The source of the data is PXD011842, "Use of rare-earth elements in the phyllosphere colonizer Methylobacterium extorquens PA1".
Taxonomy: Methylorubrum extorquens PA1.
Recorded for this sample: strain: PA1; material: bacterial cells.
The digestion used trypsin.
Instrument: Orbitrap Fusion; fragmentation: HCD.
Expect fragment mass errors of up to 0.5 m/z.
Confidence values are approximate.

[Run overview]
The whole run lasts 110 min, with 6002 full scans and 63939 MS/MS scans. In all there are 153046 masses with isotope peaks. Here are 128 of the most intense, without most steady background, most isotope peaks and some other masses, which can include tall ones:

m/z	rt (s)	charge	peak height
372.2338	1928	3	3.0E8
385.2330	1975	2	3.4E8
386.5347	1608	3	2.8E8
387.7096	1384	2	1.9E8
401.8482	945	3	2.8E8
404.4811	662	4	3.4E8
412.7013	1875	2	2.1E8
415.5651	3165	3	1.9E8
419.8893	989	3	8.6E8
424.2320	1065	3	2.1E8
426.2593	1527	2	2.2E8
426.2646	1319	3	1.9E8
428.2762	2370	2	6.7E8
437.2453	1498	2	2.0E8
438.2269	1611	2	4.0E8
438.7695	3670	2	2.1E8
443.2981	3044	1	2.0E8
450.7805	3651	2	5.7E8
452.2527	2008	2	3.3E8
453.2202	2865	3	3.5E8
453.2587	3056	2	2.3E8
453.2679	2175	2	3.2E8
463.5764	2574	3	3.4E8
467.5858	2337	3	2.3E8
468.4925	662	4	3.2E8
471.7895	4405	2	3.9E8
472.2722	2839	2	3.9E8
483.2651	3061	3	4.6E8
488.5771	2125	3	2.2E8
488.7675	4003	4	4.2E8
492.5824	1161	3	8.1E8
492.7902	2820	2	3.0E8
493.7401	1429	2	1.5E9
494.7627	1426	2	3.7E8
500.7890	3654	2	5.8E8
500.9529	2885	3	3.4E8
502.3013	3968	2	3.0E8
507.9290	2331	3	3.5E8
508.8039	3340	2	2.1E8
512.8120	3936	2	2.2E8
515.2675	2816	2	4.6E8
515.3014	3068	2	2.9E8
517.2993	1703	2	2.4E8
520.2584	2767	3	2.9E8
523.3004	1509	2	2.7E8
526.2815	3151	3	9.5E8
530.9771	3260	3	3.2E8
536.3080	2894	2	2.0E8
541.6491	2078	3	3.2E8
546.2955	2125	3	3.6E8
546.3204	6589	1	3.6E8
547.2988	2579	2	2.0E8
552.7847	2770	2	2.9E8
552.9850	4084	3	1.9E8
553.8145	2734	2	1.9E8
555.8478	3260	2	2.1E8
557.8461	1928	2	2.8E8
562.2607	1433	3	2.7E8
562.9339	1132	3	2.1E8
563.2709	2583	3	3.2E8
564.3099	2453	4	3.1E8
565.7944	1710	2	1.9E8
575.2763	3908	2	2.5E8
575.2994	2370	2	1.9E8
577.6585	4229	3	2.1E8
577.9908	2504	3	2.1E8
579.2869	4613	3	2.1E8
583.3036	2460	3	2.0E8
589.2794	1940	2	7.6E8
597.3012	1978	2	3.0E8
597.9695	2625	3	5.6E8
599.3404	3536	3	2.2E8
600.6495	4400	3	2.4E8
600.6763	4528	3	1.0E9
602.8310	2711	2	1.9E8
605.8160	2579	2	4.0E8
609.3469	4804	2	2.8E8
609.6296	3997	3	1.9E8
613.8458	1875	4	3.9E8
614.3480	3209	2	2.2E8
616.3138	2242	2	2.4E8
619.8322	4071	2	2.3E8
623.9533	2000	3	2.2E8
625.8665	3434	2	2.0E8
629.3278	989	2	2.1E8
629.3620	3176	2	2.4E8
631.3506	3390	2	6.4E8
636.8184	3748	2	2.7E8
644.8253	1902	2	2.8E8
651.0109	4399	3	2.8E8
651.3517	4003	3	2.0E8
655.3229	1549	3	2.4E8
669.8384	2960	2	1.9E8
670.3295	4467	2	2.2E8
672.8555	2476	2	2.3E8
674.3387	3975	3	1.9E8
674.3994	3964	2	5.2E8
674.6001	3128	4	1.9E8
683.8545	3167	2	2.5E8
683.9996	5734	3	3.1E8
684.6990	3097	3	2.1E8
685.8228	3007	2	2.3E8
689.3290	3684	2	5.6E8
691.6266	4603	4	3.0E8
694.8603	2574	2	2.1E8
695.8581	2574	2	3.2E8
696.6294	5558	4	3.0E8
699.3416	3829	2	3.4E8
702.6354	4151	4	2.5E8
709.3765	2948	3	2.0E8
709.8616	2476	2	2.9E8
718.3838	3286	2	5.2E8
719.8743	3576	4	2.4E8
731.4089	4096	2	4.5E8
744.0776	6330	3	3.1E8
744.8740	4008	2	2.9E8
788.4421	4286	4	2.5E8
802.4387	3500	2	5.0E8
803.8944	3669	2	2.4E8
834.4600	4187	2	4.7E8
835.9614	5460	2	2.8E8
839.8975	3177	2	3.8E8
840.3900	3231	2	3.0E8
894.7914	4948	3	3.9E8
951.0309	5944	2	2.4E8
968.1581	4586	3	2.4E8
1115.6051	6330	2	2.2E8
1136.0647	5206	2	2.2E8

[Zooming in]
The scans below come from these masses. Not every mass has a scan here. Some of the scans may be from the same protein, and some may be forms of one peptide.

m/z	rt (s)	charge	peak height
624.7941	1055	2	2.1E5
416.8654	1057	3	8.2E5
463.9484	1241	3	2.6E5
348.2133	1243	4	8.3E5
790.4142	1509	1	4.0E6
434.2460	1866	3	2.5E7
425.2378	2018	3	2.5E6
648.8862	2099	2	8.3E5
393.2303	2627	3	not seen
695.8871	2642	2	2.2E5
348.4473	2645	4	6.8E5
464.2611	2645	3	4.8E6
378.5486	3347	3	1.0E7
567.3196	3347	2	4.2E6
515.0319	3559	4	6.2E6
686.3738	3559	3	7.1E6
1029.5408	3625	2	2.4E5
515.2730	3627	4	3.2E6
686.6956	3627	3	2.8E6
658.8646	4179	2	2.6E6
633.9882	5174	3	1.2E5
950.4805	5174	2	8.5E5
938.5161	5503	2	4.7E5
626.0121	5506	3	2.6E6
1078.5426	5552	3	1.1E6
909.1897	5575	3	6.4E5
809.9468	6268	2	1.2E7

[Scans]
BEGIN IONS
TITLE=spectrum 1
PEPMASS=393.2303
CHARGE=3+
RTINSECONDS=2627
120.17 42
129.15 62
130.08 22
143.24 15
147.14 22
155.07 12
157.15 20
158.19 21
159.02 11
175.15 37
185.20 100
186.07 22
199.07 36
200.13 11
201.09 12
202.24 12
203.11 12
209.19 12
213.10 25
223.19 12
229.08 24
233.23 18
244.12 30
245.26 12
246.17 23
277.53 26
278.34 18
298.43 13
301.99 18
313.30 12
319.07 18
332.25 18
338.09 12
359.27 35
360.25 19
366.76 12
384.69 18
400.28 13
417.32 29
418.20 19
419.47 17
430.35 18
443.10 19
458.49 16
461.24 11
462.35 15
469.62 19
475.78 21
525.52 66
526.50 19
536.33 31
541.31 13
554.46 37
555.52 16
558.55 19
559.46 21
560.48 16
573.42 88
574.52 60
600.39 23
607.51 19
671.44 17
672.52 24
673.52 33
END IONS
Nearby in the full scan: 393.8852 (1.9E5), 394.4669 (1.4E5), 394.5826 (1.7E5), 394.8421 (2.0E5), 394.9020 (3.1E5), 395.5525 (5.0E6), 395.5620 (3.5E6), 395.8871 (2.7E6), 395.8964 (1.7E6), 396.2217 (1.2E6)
Interpretation: AGVLALVHGAGGR
Match probability: 0.50
Peak annotations:
175.15 y1
417.32 y5
554.46 y6
419.47 y9++
475.78 y10++
129.15 b2
525.52 y11++ or b6
555.52 y6 13C

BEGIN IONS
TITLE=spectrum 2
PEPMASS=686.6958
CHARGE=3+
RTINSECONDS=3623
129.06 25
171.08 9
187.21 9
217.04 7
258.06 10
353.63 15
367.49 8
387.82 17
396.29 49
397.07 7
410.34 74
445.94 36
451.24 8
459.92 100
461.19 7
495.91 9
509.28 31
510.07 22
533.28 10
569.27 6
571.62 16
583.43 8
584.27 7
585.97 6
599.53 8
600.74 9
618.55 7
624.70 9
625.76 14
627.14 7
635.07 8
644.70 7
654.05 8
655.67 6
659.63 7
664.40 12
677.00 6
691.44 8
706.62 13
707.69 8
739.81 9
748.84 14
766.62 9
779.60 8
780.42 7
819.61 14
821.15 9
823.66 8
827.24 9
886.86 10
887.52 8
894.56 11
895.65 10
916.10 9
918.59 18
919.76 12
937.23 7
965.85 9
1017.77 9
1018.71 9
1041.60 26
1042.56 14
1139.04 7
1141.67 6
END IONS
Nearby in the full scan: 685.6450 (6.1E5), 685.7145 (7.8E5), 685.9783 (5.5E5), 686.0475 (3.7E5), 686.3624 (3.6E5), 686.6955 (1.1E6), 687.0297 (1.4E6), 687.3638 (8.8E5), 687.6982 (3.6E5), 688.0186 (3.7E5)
Interpretation: KGLVGHGGIVVFDDTVDMAK
Match probability: 0.99
Peak annotations:
664.40 y6
779.60 y7
894.56 y8
1041.60 y9
677.00 y12++
937.23 y18++
965.85 y19++
706.62 b8
819.61 b9
410.34 b9++
918.59 b10
459.92 b10++
1017.77 b11
509.28 b11++
748.84 b15++
919.76 b10 13C
1042.56 y9 13C

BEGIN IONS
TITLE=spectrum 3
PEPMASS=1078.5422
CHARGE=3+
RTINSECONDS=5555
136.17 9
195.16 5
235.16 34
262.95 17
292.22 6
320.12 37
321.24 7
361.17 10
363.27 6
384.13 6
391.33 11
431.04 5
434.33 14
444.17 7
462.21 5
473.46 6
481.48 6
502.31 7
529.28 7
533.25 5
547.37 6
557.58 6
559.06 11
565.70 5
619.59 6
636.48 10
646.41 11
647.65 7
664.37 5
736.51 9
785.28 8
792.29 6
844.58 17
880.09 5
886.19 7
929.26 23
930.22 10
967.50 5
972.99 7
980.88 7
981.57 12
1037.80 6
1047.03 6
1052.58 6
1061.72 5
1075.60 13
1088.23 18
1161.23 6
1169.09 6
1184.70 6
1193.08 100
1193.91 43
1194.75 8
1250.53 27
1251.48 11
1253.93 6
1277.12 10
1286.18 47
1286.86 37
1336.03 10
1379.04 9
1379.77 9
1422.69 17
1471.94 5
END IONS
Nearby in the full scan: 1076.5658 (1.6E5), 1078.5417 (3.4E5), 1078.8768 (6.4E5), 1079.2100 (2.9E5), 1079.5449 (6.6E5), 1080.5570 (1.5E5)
Interpretation: VYGASSVADPLTLC[Carbamidomethyl]LPAGSSVGRDTPLDWTK
Match probability: 0.90
Peak annotations:
434.33 y3
431.04 y7++
1193.08 y22++
1250.53 y23++
1379.04 y26++
1422.69 y27++
262.95 b2
320.12 b3
391.33 b4
664.37 b7
1286.86 b26++
547.37 b6-H2O
646.41 b7-H2O
235.16 a2
292.22 a3
363.27 a4
636.48 a7
1277.12 y24-NH3++ or y24-H2O++
136.17 imm. Y

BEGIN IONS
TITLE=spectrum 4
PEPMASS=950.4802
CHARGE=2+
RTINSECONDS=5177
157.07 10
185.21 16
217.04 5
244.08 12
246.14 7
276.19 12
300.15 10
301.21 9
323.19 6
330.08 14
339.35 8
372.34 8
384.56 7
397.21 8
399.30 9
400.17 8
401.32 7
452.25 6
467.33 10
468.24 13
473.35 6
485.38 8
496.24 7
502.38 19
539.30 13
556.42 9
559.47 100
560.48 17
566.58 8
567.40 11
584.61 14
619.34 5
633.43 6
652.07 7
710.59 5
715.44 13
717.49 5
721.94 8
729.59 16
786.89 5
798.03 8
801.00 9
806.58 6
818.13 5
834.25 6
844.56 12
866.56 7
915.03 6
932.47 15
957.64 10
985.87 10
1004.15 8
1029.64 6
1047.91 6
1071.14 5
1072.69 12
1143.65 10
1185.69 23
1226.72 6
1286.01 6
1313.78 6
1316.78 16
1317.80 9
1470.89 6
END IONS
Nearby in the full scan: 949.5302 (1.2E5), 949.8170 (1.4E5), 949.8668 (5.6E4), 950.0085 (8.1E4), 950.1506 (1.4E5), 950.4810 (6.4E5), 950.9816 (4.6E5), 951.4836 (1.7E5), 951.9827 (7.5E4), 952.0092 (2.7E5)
Interpretation: ALDQGVMLDLDGIGPETR
Match probability: 0.99
Peak annotations:
276.19 y2
502.38 y4
559.47 y5
729.59 y7
844.56 y8
957.64 y9
1072.69 y10
1185.69 y11
1316.78 y12
801.00 y15++
915.03 y17++
185.21 b2
300.15 b3
715.44 b7
467.33 b5-H2O
468.24 b5-NH3
567.40 b6-NH3
556.42 a6
1143.65 a11
1313.78 a13
584.61 y11-H2O++ or b6
560.48 y5 13C
1317.80 y12 13C

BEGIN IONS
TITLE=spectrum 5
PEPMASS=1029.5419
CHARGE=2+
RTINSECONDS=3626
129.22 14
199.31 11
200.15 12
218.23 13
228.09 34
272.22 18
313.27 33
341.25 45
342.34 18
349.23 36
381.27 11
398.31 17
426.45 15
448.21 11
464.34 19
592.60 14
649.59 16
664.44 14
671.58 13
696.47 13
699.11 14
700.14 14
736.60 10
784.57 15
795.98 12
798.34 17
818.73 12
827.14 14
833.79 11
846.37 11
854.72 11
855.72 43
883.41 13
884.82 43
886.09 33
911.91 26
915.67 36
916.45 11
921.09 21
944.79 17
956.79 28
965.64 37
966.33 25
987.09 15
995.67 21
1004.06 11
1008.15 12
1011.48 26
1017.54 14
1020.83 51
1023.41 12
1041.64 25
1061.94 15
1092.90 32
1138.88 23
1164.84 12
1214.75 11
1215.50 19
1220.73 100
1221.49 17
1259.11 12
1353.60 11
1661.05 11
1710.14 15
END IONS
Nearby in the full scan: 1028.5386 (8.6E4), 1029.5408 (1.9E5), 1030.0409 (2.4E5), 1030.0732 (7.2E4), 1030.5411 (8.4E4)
The same neutral mass as scan 2, in a different charge state and at about the same time. The peaks in common include scan 2's b11, y6, y9 and y19++.
Interpretation: KGLVGHGGIVVFDDTVDMAK
Match probability: 0.99
Peak annotations:
218.23 y2
349.23 y3
464.34 y4
664.44 y6
1041.64 y9
1661.05 y16
965.64 y19++
398.31 b4
592.60 b6
649.59 b7
1017.54 b11
1164.84 b12
1710.14 b17
855.72 b17++
921.09 b18++
129.22 y1-H2O
200.15 y2-H2O
381.27 b4-NH3
956.79 b19++ or y19-H2O++
1020.83 precursor-H2O++

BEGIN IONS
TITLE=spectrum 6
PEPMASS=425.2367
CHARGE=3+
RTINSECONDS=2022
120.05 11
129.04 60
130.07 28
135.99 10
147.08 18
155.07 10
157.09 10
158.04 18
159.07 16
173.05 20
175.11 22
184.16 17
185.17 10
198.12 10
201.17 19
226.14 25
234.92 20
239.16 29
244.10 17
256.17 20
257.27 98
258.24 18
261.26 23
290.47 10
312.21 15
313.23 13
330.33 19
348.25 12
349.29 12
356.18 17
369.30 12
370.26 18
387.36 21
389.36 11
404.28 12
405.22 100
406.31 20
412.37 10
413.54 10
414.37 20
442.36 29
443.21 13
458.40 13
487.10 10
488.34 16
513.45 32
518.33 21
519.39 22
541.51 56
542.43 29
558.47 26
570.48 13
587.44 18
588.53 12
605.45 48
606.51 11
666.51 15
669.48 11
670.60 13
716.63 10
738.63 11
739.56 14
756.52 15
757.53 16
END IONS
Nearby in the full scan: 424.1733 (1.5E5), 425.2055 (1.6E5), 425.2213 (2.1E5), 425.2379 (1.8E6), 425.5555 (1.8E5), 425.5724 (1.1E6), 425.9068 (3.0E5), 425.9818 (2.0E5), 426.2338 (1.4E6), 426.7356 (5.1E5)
Interpretation: VRWVQSLGSNK
Match probability: 0.90
Peak annotations:
147.08 y1
261.26 y2
348.25 y3
405.22 y4
518.33 y5
605.45 y6
256.17 b2
442.36 b3
541.51 b4
669.48 b5
756.52 b6
414.37 a3
129.04 b2++ or y1-H2O
406.31 y4 13C
606.51 y6 13C

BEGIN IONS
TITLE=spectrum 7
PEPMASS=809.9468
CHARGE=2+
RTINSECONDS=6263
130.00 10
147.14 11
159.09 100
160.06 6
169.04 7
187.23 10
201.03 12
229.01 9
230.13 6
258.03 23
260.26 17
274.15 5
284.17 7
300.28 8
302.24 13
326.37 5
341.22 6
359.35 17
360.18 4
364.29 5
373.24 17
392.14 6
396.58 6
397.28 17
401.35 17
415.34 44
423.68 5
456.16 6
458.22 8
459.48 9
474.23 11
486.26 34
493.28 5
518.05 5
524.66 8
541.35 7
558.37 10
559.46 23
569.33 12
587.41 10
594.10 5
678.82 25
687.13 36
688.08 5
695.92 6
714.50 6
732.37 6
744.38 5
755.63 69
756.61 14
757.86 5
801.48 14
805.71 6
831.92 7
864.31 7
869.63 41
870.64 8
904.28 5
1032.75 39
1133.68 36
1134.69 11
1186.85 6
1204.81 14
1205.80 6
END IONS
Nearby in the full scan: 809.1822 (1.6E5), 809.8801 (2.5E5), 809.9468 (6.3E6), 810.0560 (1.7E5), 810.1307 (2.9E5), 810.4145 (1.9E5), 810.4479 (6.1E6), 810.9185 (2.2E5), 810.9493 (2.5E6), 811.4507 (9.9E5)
Interpretation: LDWATYNPVSLVLK
Match probability: 0.99
Peak annotations:
147.14 y1
260.26 y2
359.35 y3
559.46 y5
755.63 y7
869.63 y8
1032.75 y9
1133.68 y10
1204.81 y11
695.92 y12++
415.34 b3
486.26 b4
587.41 b5
864.31 b7
541.35 y5-H2O
558.37 y10-H2O++
1186.85 y11-H2O
687.13 y12-H2O++
397.28 b3-H2O
569.33 b5-H2O
732.37 b6-H2O
458.22 a4
159.09 imm. W
360.18 y3 13C
756.61 y7 13C
870.64 y8 13C
1134.69 y10 13C
1205.80 y11 13C

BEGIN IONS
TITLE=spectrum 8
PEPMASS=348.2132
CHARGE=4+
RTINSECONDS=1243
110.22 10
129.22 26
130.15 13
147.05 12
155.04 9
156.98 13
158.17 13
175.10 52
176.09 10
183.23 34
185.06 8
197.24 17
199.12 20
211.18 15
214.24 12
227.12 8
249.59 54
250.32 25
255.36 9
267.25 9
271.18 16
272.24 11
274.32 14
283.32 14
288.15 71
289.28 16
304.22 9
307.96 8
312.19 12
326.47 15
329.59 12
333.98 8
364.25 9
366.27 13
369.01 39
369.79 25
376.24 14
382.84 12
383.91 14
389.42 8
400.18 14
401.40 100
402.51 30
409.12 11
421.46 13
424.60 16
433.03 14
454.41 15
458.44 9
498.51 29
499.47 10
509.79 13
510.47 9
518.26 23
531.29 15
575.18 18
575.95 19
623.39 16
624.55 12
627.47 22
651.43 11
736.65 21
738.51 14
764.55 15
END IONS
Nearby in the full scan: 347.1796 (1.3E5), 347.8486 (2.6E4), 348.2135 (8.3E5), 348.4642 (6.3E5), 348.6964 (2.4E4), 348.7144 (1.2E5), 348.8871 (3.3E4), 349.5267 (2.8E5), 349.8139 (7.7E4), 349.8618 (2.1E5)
Interpretation: KLIERDHPLIR
Match probability: 0.99
Peak annotations:
175.10 y1
288.15 y2
401.40 y3
498.51 y4
249.59 y4++
518.26 y8++
575.18 y9++
214.24 a2 or b5+++
110.22 imm. H
402.51 y3 13C
499.47 y4 13C

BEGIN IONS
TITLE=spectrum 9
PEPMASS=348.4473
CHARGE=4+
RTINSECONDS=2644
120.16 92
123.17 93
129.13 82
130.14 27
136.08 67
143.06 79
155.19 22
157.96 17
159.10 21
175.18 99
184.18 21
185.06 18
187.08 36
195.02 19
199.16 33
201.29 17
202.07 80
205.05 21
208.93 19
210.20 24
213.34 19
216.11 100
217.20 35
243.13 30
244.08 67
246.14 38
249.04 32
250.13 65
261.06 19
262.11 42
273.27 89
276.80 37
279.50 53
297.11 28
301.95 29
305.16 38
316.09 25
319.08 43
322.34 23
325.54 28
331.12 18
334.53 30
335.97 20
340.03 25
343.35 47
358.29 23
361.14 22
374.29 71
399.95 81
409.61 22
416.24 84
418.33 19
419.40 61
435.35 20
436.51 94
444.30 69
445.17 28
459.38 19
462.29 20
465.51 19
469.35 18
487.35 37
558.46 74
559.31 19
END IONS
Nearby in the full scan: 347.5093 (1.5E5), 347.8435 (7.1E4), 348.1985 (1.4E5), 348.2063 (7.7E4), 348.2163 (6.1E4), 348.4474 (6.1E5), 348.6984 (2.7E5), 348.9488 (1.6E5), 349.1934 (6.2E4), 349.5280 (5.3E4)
Interpretation: EKGFLEEALKAR
Match probability: 0.99
Peak annotations:
175.18 y1
246.14 y2
374.29 y3
487.35 y4
558.46 y5
465.51 y8++
462.29 b4
469.35 y4-H2O
120.16 imm. F
559.31 y5 13C

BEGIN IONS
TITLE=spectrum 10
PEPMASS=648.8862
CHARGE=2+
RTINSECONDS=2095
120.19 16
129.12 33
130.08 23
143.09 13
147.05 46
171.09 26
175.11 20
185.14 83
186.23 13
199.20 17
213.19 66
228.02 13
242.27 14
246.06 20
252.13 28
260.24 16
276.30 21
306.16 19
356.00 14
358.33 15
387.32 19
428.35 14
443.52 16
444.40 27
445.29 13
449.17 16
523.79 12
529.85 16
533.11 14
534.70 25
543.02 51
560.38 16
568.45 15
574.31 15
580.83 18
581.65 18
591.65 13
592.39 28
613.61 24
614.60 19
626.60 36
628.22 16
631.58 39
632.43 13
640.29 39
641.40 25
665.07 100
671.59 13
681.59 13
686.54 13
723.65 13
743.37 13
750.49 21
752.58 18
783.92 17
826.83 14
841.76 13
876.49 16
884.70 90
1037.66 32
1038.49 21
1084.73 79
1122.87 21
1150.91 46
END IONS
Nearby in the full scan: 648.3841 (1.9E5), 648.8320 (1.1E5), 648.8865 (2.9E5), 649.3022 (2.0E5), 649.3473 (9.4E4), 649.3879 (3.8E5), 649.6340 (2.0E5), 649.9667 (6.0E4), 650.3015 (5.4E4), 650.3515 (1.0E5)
Interpretation: VISGIRPEANLK
Match probability: 0.98
Peak annotations:
147.05 y1
260.24 y2
574.31 y5
671.59 y6
1084.73 y10
543.02 y10++
213.19 b2
626.60 b6
723.65 b7
1037.66 b10
1150.91 b11
129.12 y1-H2O
242.27 y2-H2O
428.35 y4-NH3
185.14 a2
640.29 precursor-H2O++
1038.49 b10 13C

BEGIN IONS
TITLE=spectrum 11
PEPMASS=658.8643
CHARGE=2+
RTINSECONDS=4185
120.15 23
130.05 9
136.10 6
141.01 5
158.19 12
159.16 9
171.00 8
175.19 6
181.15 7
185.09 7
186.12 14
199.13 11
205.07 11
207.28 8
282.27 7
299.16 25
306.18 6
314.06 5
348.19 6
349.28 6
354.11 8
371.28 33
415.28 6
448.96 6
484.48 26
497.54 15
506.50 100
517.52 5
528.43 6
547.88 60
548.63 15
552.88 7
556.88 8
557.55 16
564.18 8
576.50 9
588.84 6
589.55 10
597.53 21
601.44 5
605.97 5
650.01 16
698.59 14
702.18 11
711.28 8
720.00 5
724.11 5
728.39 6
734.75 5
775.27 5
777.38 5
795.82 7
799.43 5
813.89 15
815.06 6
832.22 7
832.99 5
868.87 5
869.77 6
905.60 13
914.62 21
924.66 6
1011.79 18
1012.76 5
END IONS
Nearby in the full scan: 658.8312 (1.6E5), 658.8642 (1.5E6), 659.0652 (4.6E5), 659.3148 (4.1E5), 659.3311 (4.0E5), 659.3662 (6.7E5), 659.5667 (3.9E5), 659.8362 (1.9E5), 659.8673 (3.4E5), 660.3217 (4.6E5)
Interpretation: FGTPTDTLLPVR
Match probability: 0.99
Peak annotations:
175.19 y1
371.28 y3
484.48 y4
597.53 y5
698.59 y6
914.62 y8
1011.79 y9
506.50 y9++
556.88 y10++
205.07 b2
306.18 b3
158.19 y1-NH3
497.54 y9-H2O++
547.88 y10-H2O++
576.50 y11-H2O++
601.44 b6-H2O
650.01 precursor-H2O++
1012.76 y9 13C

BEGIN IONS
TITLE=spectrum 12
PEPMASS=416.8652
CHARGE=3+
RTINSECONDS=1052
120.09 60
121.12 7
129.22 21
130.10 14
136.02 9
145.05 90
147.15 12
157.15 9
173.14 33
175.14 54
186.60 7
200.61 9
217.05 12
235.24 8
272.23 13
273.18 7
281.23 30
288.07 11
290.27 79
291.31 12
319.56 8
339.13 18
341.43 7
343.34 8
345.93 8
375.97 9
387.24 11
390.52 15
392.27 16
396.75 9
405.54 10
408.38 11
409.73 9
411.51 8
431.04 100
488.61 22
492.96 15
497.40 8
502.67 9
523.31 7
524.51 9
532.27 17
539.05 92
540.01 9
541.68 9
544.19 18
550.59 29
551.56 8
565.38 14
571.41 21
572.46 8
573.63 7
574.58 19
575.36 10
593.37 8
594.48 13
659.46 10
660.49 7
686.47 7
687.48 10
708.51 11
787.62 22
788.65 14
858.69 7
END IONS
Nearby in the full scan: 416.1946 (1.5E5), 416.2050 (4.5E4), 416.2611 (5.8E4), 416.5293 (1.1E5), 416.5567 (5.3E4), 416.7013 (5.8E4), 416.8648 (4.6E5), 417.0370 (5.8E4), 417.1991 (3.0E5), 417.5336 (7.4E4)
Interpretation: TATDALDRDDR
Match probability: 0.99
Peak annotations:
175.14 y1
290.27 y2
281.23 y4++
339.13 y5++
431.04 y7++
488.61 y8++
539.05 y9++
574.58 y10++
173.14 b2
157.15 y1-H2O
387.24 y3-H2O
544.19 y4-NH3
145.05 a2

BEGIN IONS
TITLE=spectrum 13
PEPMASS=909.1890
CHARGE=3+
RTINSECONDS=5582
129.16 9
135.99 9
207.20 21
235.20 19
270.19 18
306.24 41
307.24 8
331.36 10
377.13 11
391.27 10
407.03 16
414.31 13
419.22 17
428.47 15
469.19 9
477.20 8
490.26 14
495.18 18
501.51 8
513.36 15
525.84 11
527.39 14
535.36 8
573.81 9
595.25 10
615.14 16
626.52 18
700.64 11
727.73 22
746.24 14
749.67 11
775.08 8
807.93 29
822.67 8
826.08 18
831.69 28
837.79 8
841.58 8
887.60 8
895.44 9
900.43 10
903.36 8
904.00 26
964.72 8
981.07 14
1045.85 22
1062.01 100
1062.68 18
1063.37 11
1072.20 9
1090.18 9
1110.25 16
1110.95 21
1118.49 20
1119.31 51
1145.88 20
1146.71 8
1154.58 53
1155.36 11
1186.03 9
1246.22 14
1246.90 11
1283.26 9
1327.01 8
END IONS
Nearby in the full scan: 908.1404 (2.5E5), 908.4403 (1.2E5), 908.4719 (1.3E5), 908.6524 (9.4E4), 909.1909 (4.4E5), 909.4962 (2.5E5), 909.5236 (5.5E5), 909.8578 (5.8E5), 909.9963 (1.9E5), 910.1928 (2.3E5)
Interpretation: AYALANPDALKSALVSATKLPEAVIAK
Match probability: 0.90
Peak annotations:
331.36 y3
501.51 y5
727.73 y7
535.36 y10++
1327.01 y13
1062.01 y21++
1154.58 y23++
235.20 b2
306.24 b3
419.22 b4
490.26 b5
887.60 b9
700.64 b14++
129.16 y1-H2O
822.67 y8-H2O
207.20 a2
391.27 a4
903.36 precursor-H2O+++
135.99 imm. Y

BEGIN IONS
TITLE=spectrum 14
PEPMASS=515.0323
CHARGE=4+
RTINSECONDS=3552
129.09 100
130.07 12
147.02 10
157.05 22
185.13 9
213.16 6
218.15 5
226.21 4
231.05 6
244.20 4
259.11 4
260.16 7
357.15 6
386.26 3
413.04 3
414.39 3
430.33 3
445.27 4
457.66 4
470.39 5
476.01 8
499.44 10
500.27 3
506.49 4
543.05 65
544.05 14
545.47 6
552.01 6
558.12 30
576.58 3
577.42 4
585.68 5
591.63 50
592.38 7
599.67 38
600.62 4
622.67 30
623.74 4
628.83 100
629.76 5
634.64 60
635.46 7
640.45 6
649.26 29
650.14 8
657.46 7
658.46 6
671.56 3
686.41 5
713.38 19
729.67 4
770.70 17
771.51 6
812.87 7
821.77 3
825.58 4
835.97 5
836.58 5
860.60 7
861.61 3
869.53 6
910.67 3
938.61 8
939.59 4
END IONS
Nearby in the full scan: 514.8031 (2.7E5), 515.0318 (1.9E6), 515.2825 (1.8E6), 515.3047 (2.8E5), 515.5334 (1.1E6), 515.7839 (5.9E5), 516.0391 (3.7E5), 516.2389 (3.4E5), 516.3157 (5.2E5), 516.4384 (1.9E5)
Relative to scan 10, the neutral mass is about 760.34 Da heavier. Recurring here: that scan's y1, y2 and y10++.
Interpretation: GVETMDKVISGIRPEANLK
Match probability: 0.99
Peak annotations:
147.02 y1
260.16 y2
445.27 y4
499.44 y9++
543.05 y10++
599.67 y11++
649.26 y12++
713.38 y13++
476.01 y13+++
770.70 y14++
835.97 y15++
558.12 y15+++
591.63 y16+++
634.64 y17+++
157.05 b2
129.09 a2 or y1-H2O

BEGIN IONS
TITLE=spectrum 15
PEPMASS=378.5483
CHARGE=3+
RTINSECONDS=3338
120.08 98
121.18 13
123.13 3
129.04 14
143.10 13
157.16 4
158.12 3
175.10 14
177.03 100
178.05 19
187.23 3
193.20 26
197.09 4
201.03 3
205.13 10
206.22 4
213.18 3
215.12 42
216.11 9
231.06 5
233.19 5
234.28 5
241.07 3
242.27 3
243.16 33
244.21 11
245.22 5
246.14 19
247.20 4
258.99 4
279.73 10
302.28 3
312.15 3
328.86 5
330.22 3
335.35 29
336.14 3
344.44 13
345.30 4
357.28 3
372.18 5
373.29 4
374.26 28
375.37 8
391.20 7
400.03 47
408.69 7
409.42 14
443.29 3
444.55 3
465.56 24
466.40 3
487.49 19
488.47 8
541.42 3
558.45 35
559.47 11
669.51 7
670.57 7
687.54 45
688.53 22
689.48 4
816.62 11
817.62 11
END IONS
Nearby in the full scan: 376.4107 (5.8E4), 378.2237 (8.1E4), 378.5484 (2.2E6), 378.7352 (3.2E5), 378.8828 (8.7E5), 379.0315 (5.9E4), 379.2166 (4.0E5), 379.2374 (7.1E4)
Relative to scan 9, the neutral mass is about 257.14 Da lighter. Shared peaks include scan 9's y1, y2, y3, y4, y5 and y8++. Shifted by that mass: scan 9's b4 to 205.13 (b2 here).
Interpretation: GFLEEALKAR
Match probability: 0.99
Peak annotations:
175.10 y1
246.14 y2
374.26 y3
487.49 y4
558.45 y5
687.54 y6
344.44 y6++
816.62 y7
465.56 y8++
205.13 b2
157.16 y1-H2O
357.28 y3-NH3
335.35 y6-H2O++
400.03 y7-H2O++
177.03 a2
279.73 y5++ or b5-H2O++
120.08 imm. F
375.37 y3 13C
488.47 y4 13C
559.47 y5 13C
688.53 y6 13C

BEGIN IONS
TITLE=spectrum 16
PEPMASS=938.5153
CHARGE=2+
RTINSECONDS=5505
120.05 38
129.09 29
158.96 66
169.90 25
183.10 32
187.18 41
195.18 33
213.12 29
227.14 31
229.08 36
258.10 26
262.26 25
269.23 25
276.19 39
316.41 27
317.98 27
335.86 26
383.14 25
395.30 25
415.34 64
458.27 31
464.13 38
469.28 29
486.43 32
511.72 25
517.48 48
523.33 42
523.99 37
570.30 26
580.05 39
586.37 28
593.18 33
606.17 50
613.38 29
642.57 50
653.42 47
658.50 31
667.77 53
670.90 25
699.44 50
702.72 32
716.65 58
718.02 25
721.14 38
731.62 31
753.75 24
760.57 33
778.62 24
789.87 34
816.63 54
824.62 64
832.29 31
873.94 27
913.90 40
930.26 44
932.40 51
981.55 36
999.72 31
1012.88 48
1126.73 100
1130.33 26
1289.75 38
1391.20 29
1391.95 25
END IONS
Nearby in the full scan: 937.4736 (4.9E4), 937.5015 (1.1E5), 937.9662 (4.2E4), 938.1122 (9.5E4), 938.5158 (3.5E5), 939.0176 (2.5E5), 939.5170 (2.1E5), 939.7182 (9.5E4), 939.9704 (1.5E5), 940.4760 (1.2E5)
Compared with scan 7, this peptide measures about 257.14 Da heavier. The peaks in common include scan 7's b3 and b4. Moved by the same mass: scan 7's y2 to 517.48 (y4 here), y5 to 816.63 (y7 here), y7 to 1012.88 (y9 here), y8 to 1126.73 (y10 here), y9 to 1289.75 (y11 here).
Interpretation: LDWATYNPVSLVLKEK
Match probability: 0.99
Peak annotations:
276.19 y2
517.48 y4
816.63 y7
1012.88 y9
1126.73 y10
1289.75 y11
731.62 y13++
824.62 y14++
229.08 b2
415.34 b3
486.43 b4
129.09 y1-H2O
258.10 y2-H2O
469.28 b4-NH3
570.30 b5-NH3
458.27 y8++ or a4
158.96 imm. W

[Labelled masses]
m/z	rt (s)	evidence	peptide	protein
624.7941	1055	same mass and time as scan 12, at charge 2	TATDALDRDDR	YcaO-like family protein (A0AAX3WAH0)
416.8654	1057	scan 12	TATDALDRDDR	YcaO-like family protein (A0AAX3WAH0)
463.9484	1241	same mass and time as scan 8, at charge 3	KLIERDHPLIR	YcaO-like family protein (A0AAX3WAH0)
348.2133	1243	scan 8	KLIERDHPLIR	YcaO-like family protein (A0AAX3WAH0)
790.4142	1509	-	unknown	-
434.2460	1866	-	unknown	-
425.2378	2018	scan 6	VRWVQSLGSNK	Putative aliphatic sulfonates-binding protein (A0AAX3WFX3)
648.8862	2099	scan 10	VISGIRPEANLK	Formate dehydrogenase (A0AAX3WHX1)
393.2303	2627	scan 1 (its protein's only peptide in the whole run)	AGVLALVHGAGGR (uncertain)	TetR/AcrR family transcriptional regulator (A0AAX3WCJ5), if the peptide is right (rests on one peptide)
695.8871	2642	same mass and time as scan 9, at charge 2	EKGFLEEALKAR	Putative aliphatic sulfonates-binding protein (A0AAX3WFX3)
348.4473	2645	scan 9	EKGFLEEALKAR	Putative aliphatic sulfonates-binding protein (A0AAX3WFX3)
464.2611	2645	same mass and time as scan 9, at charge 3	EKGFLEEALKAR	Putative aliphatic sulfonates-binding protein (A0AAX3WFX3)
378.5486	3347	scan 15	GFLEEALKAR	Putative aliphatic sulfonates-binding protein (A0AAX3WFX3)
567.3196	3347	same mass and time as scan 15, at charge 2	GFLEEALKAR	Putative aliphatic sulfonates-binding protein (A0AAX3WFX3)
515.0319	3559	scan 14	GVETMDKVISGIRPEANLK	Formate dehydrogenase (A0AAX3WHX1)
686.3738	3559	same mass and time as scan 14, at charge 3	GVETMDKVISGIRPEANLK	Formate dehydrogenase (A0AAX3WHX1)
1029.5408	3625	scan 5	KGLVGHGGIVVFDDTVDMAK	Formate dehydrogenase (A0AAX3WHX1)
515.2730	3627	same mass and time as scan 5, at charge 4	KGLVGHGGIVVFDDTVDMAK	Formate dehydrogenase (A0AAX3WHX1)
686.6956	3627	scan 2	KGLVGHGGIVVFDDTVDMAK	Formate dehydrogenase (A0AAX3WHX1)
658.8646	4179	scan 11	FGTPTDTLLPVR	YcaO-like family protein (A0AAX3WAH0)
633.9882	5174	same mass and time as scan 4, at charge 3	ALDQGVMLDLDGIGPETR	YcaO-like family protein (A0AAX3WAH0)
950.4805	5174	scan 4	ALDQGVMLDLDGIGPETR	YcaO-like family protein (A0AAX3WAH0)
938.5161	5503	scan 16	LDWATYNPVSLVLKEK	Putative aliphatic sulfonates-binding protein (A0AAX3WFX3)
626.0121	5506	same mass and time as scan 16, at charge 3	LDWATYNPVSLVLKEK	Putative aliphatic sulfonates-binding protein (A0AAX3WFX3)
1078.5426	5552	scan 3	VYGASSVADPLTLC[Carbamidomethyl]LPAGSSVGRDTPLDWTK	YcaO-like family protein (A0AAX3WAH0)
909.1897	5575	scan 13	AYALANPDALKSALVSATKLPEAVIAK	a variant or close relative of Putative aliphatic sulfonates-binding protein (A0AAX3WFX3)
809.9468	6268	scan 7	LDWATYNPVSLVLK	Putative aliphatic sulfonates-binding protein (A0AAX3WFX3)

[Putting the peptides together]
- Scans 2, 5, 10 and 14: 3 peptides of Formate dehydrogenase (KEC54_25360, A0AAX3WHX1, Methylorubrum extorquens). These scans cover residues 408-427 and 454-472 of its 519 residues.
- Scans 3, 4, 8, 11 and 12: 5 peptides of YcaO-like family protein (KEC54_15110, A0AAX3WAH0, Methylorubrum extorquens). These scans cover residues 2-12, 136-166, 234-251 and 462-484 of its 539 residues.
- Scans 6, 7, 9, 13, 15 and 16: 6 peptides of Putative aliphatic sulfonates-binding protein (KEC54_01430, A0AAX3WFX3, Methylorubrum extorquens) or of its close relatives.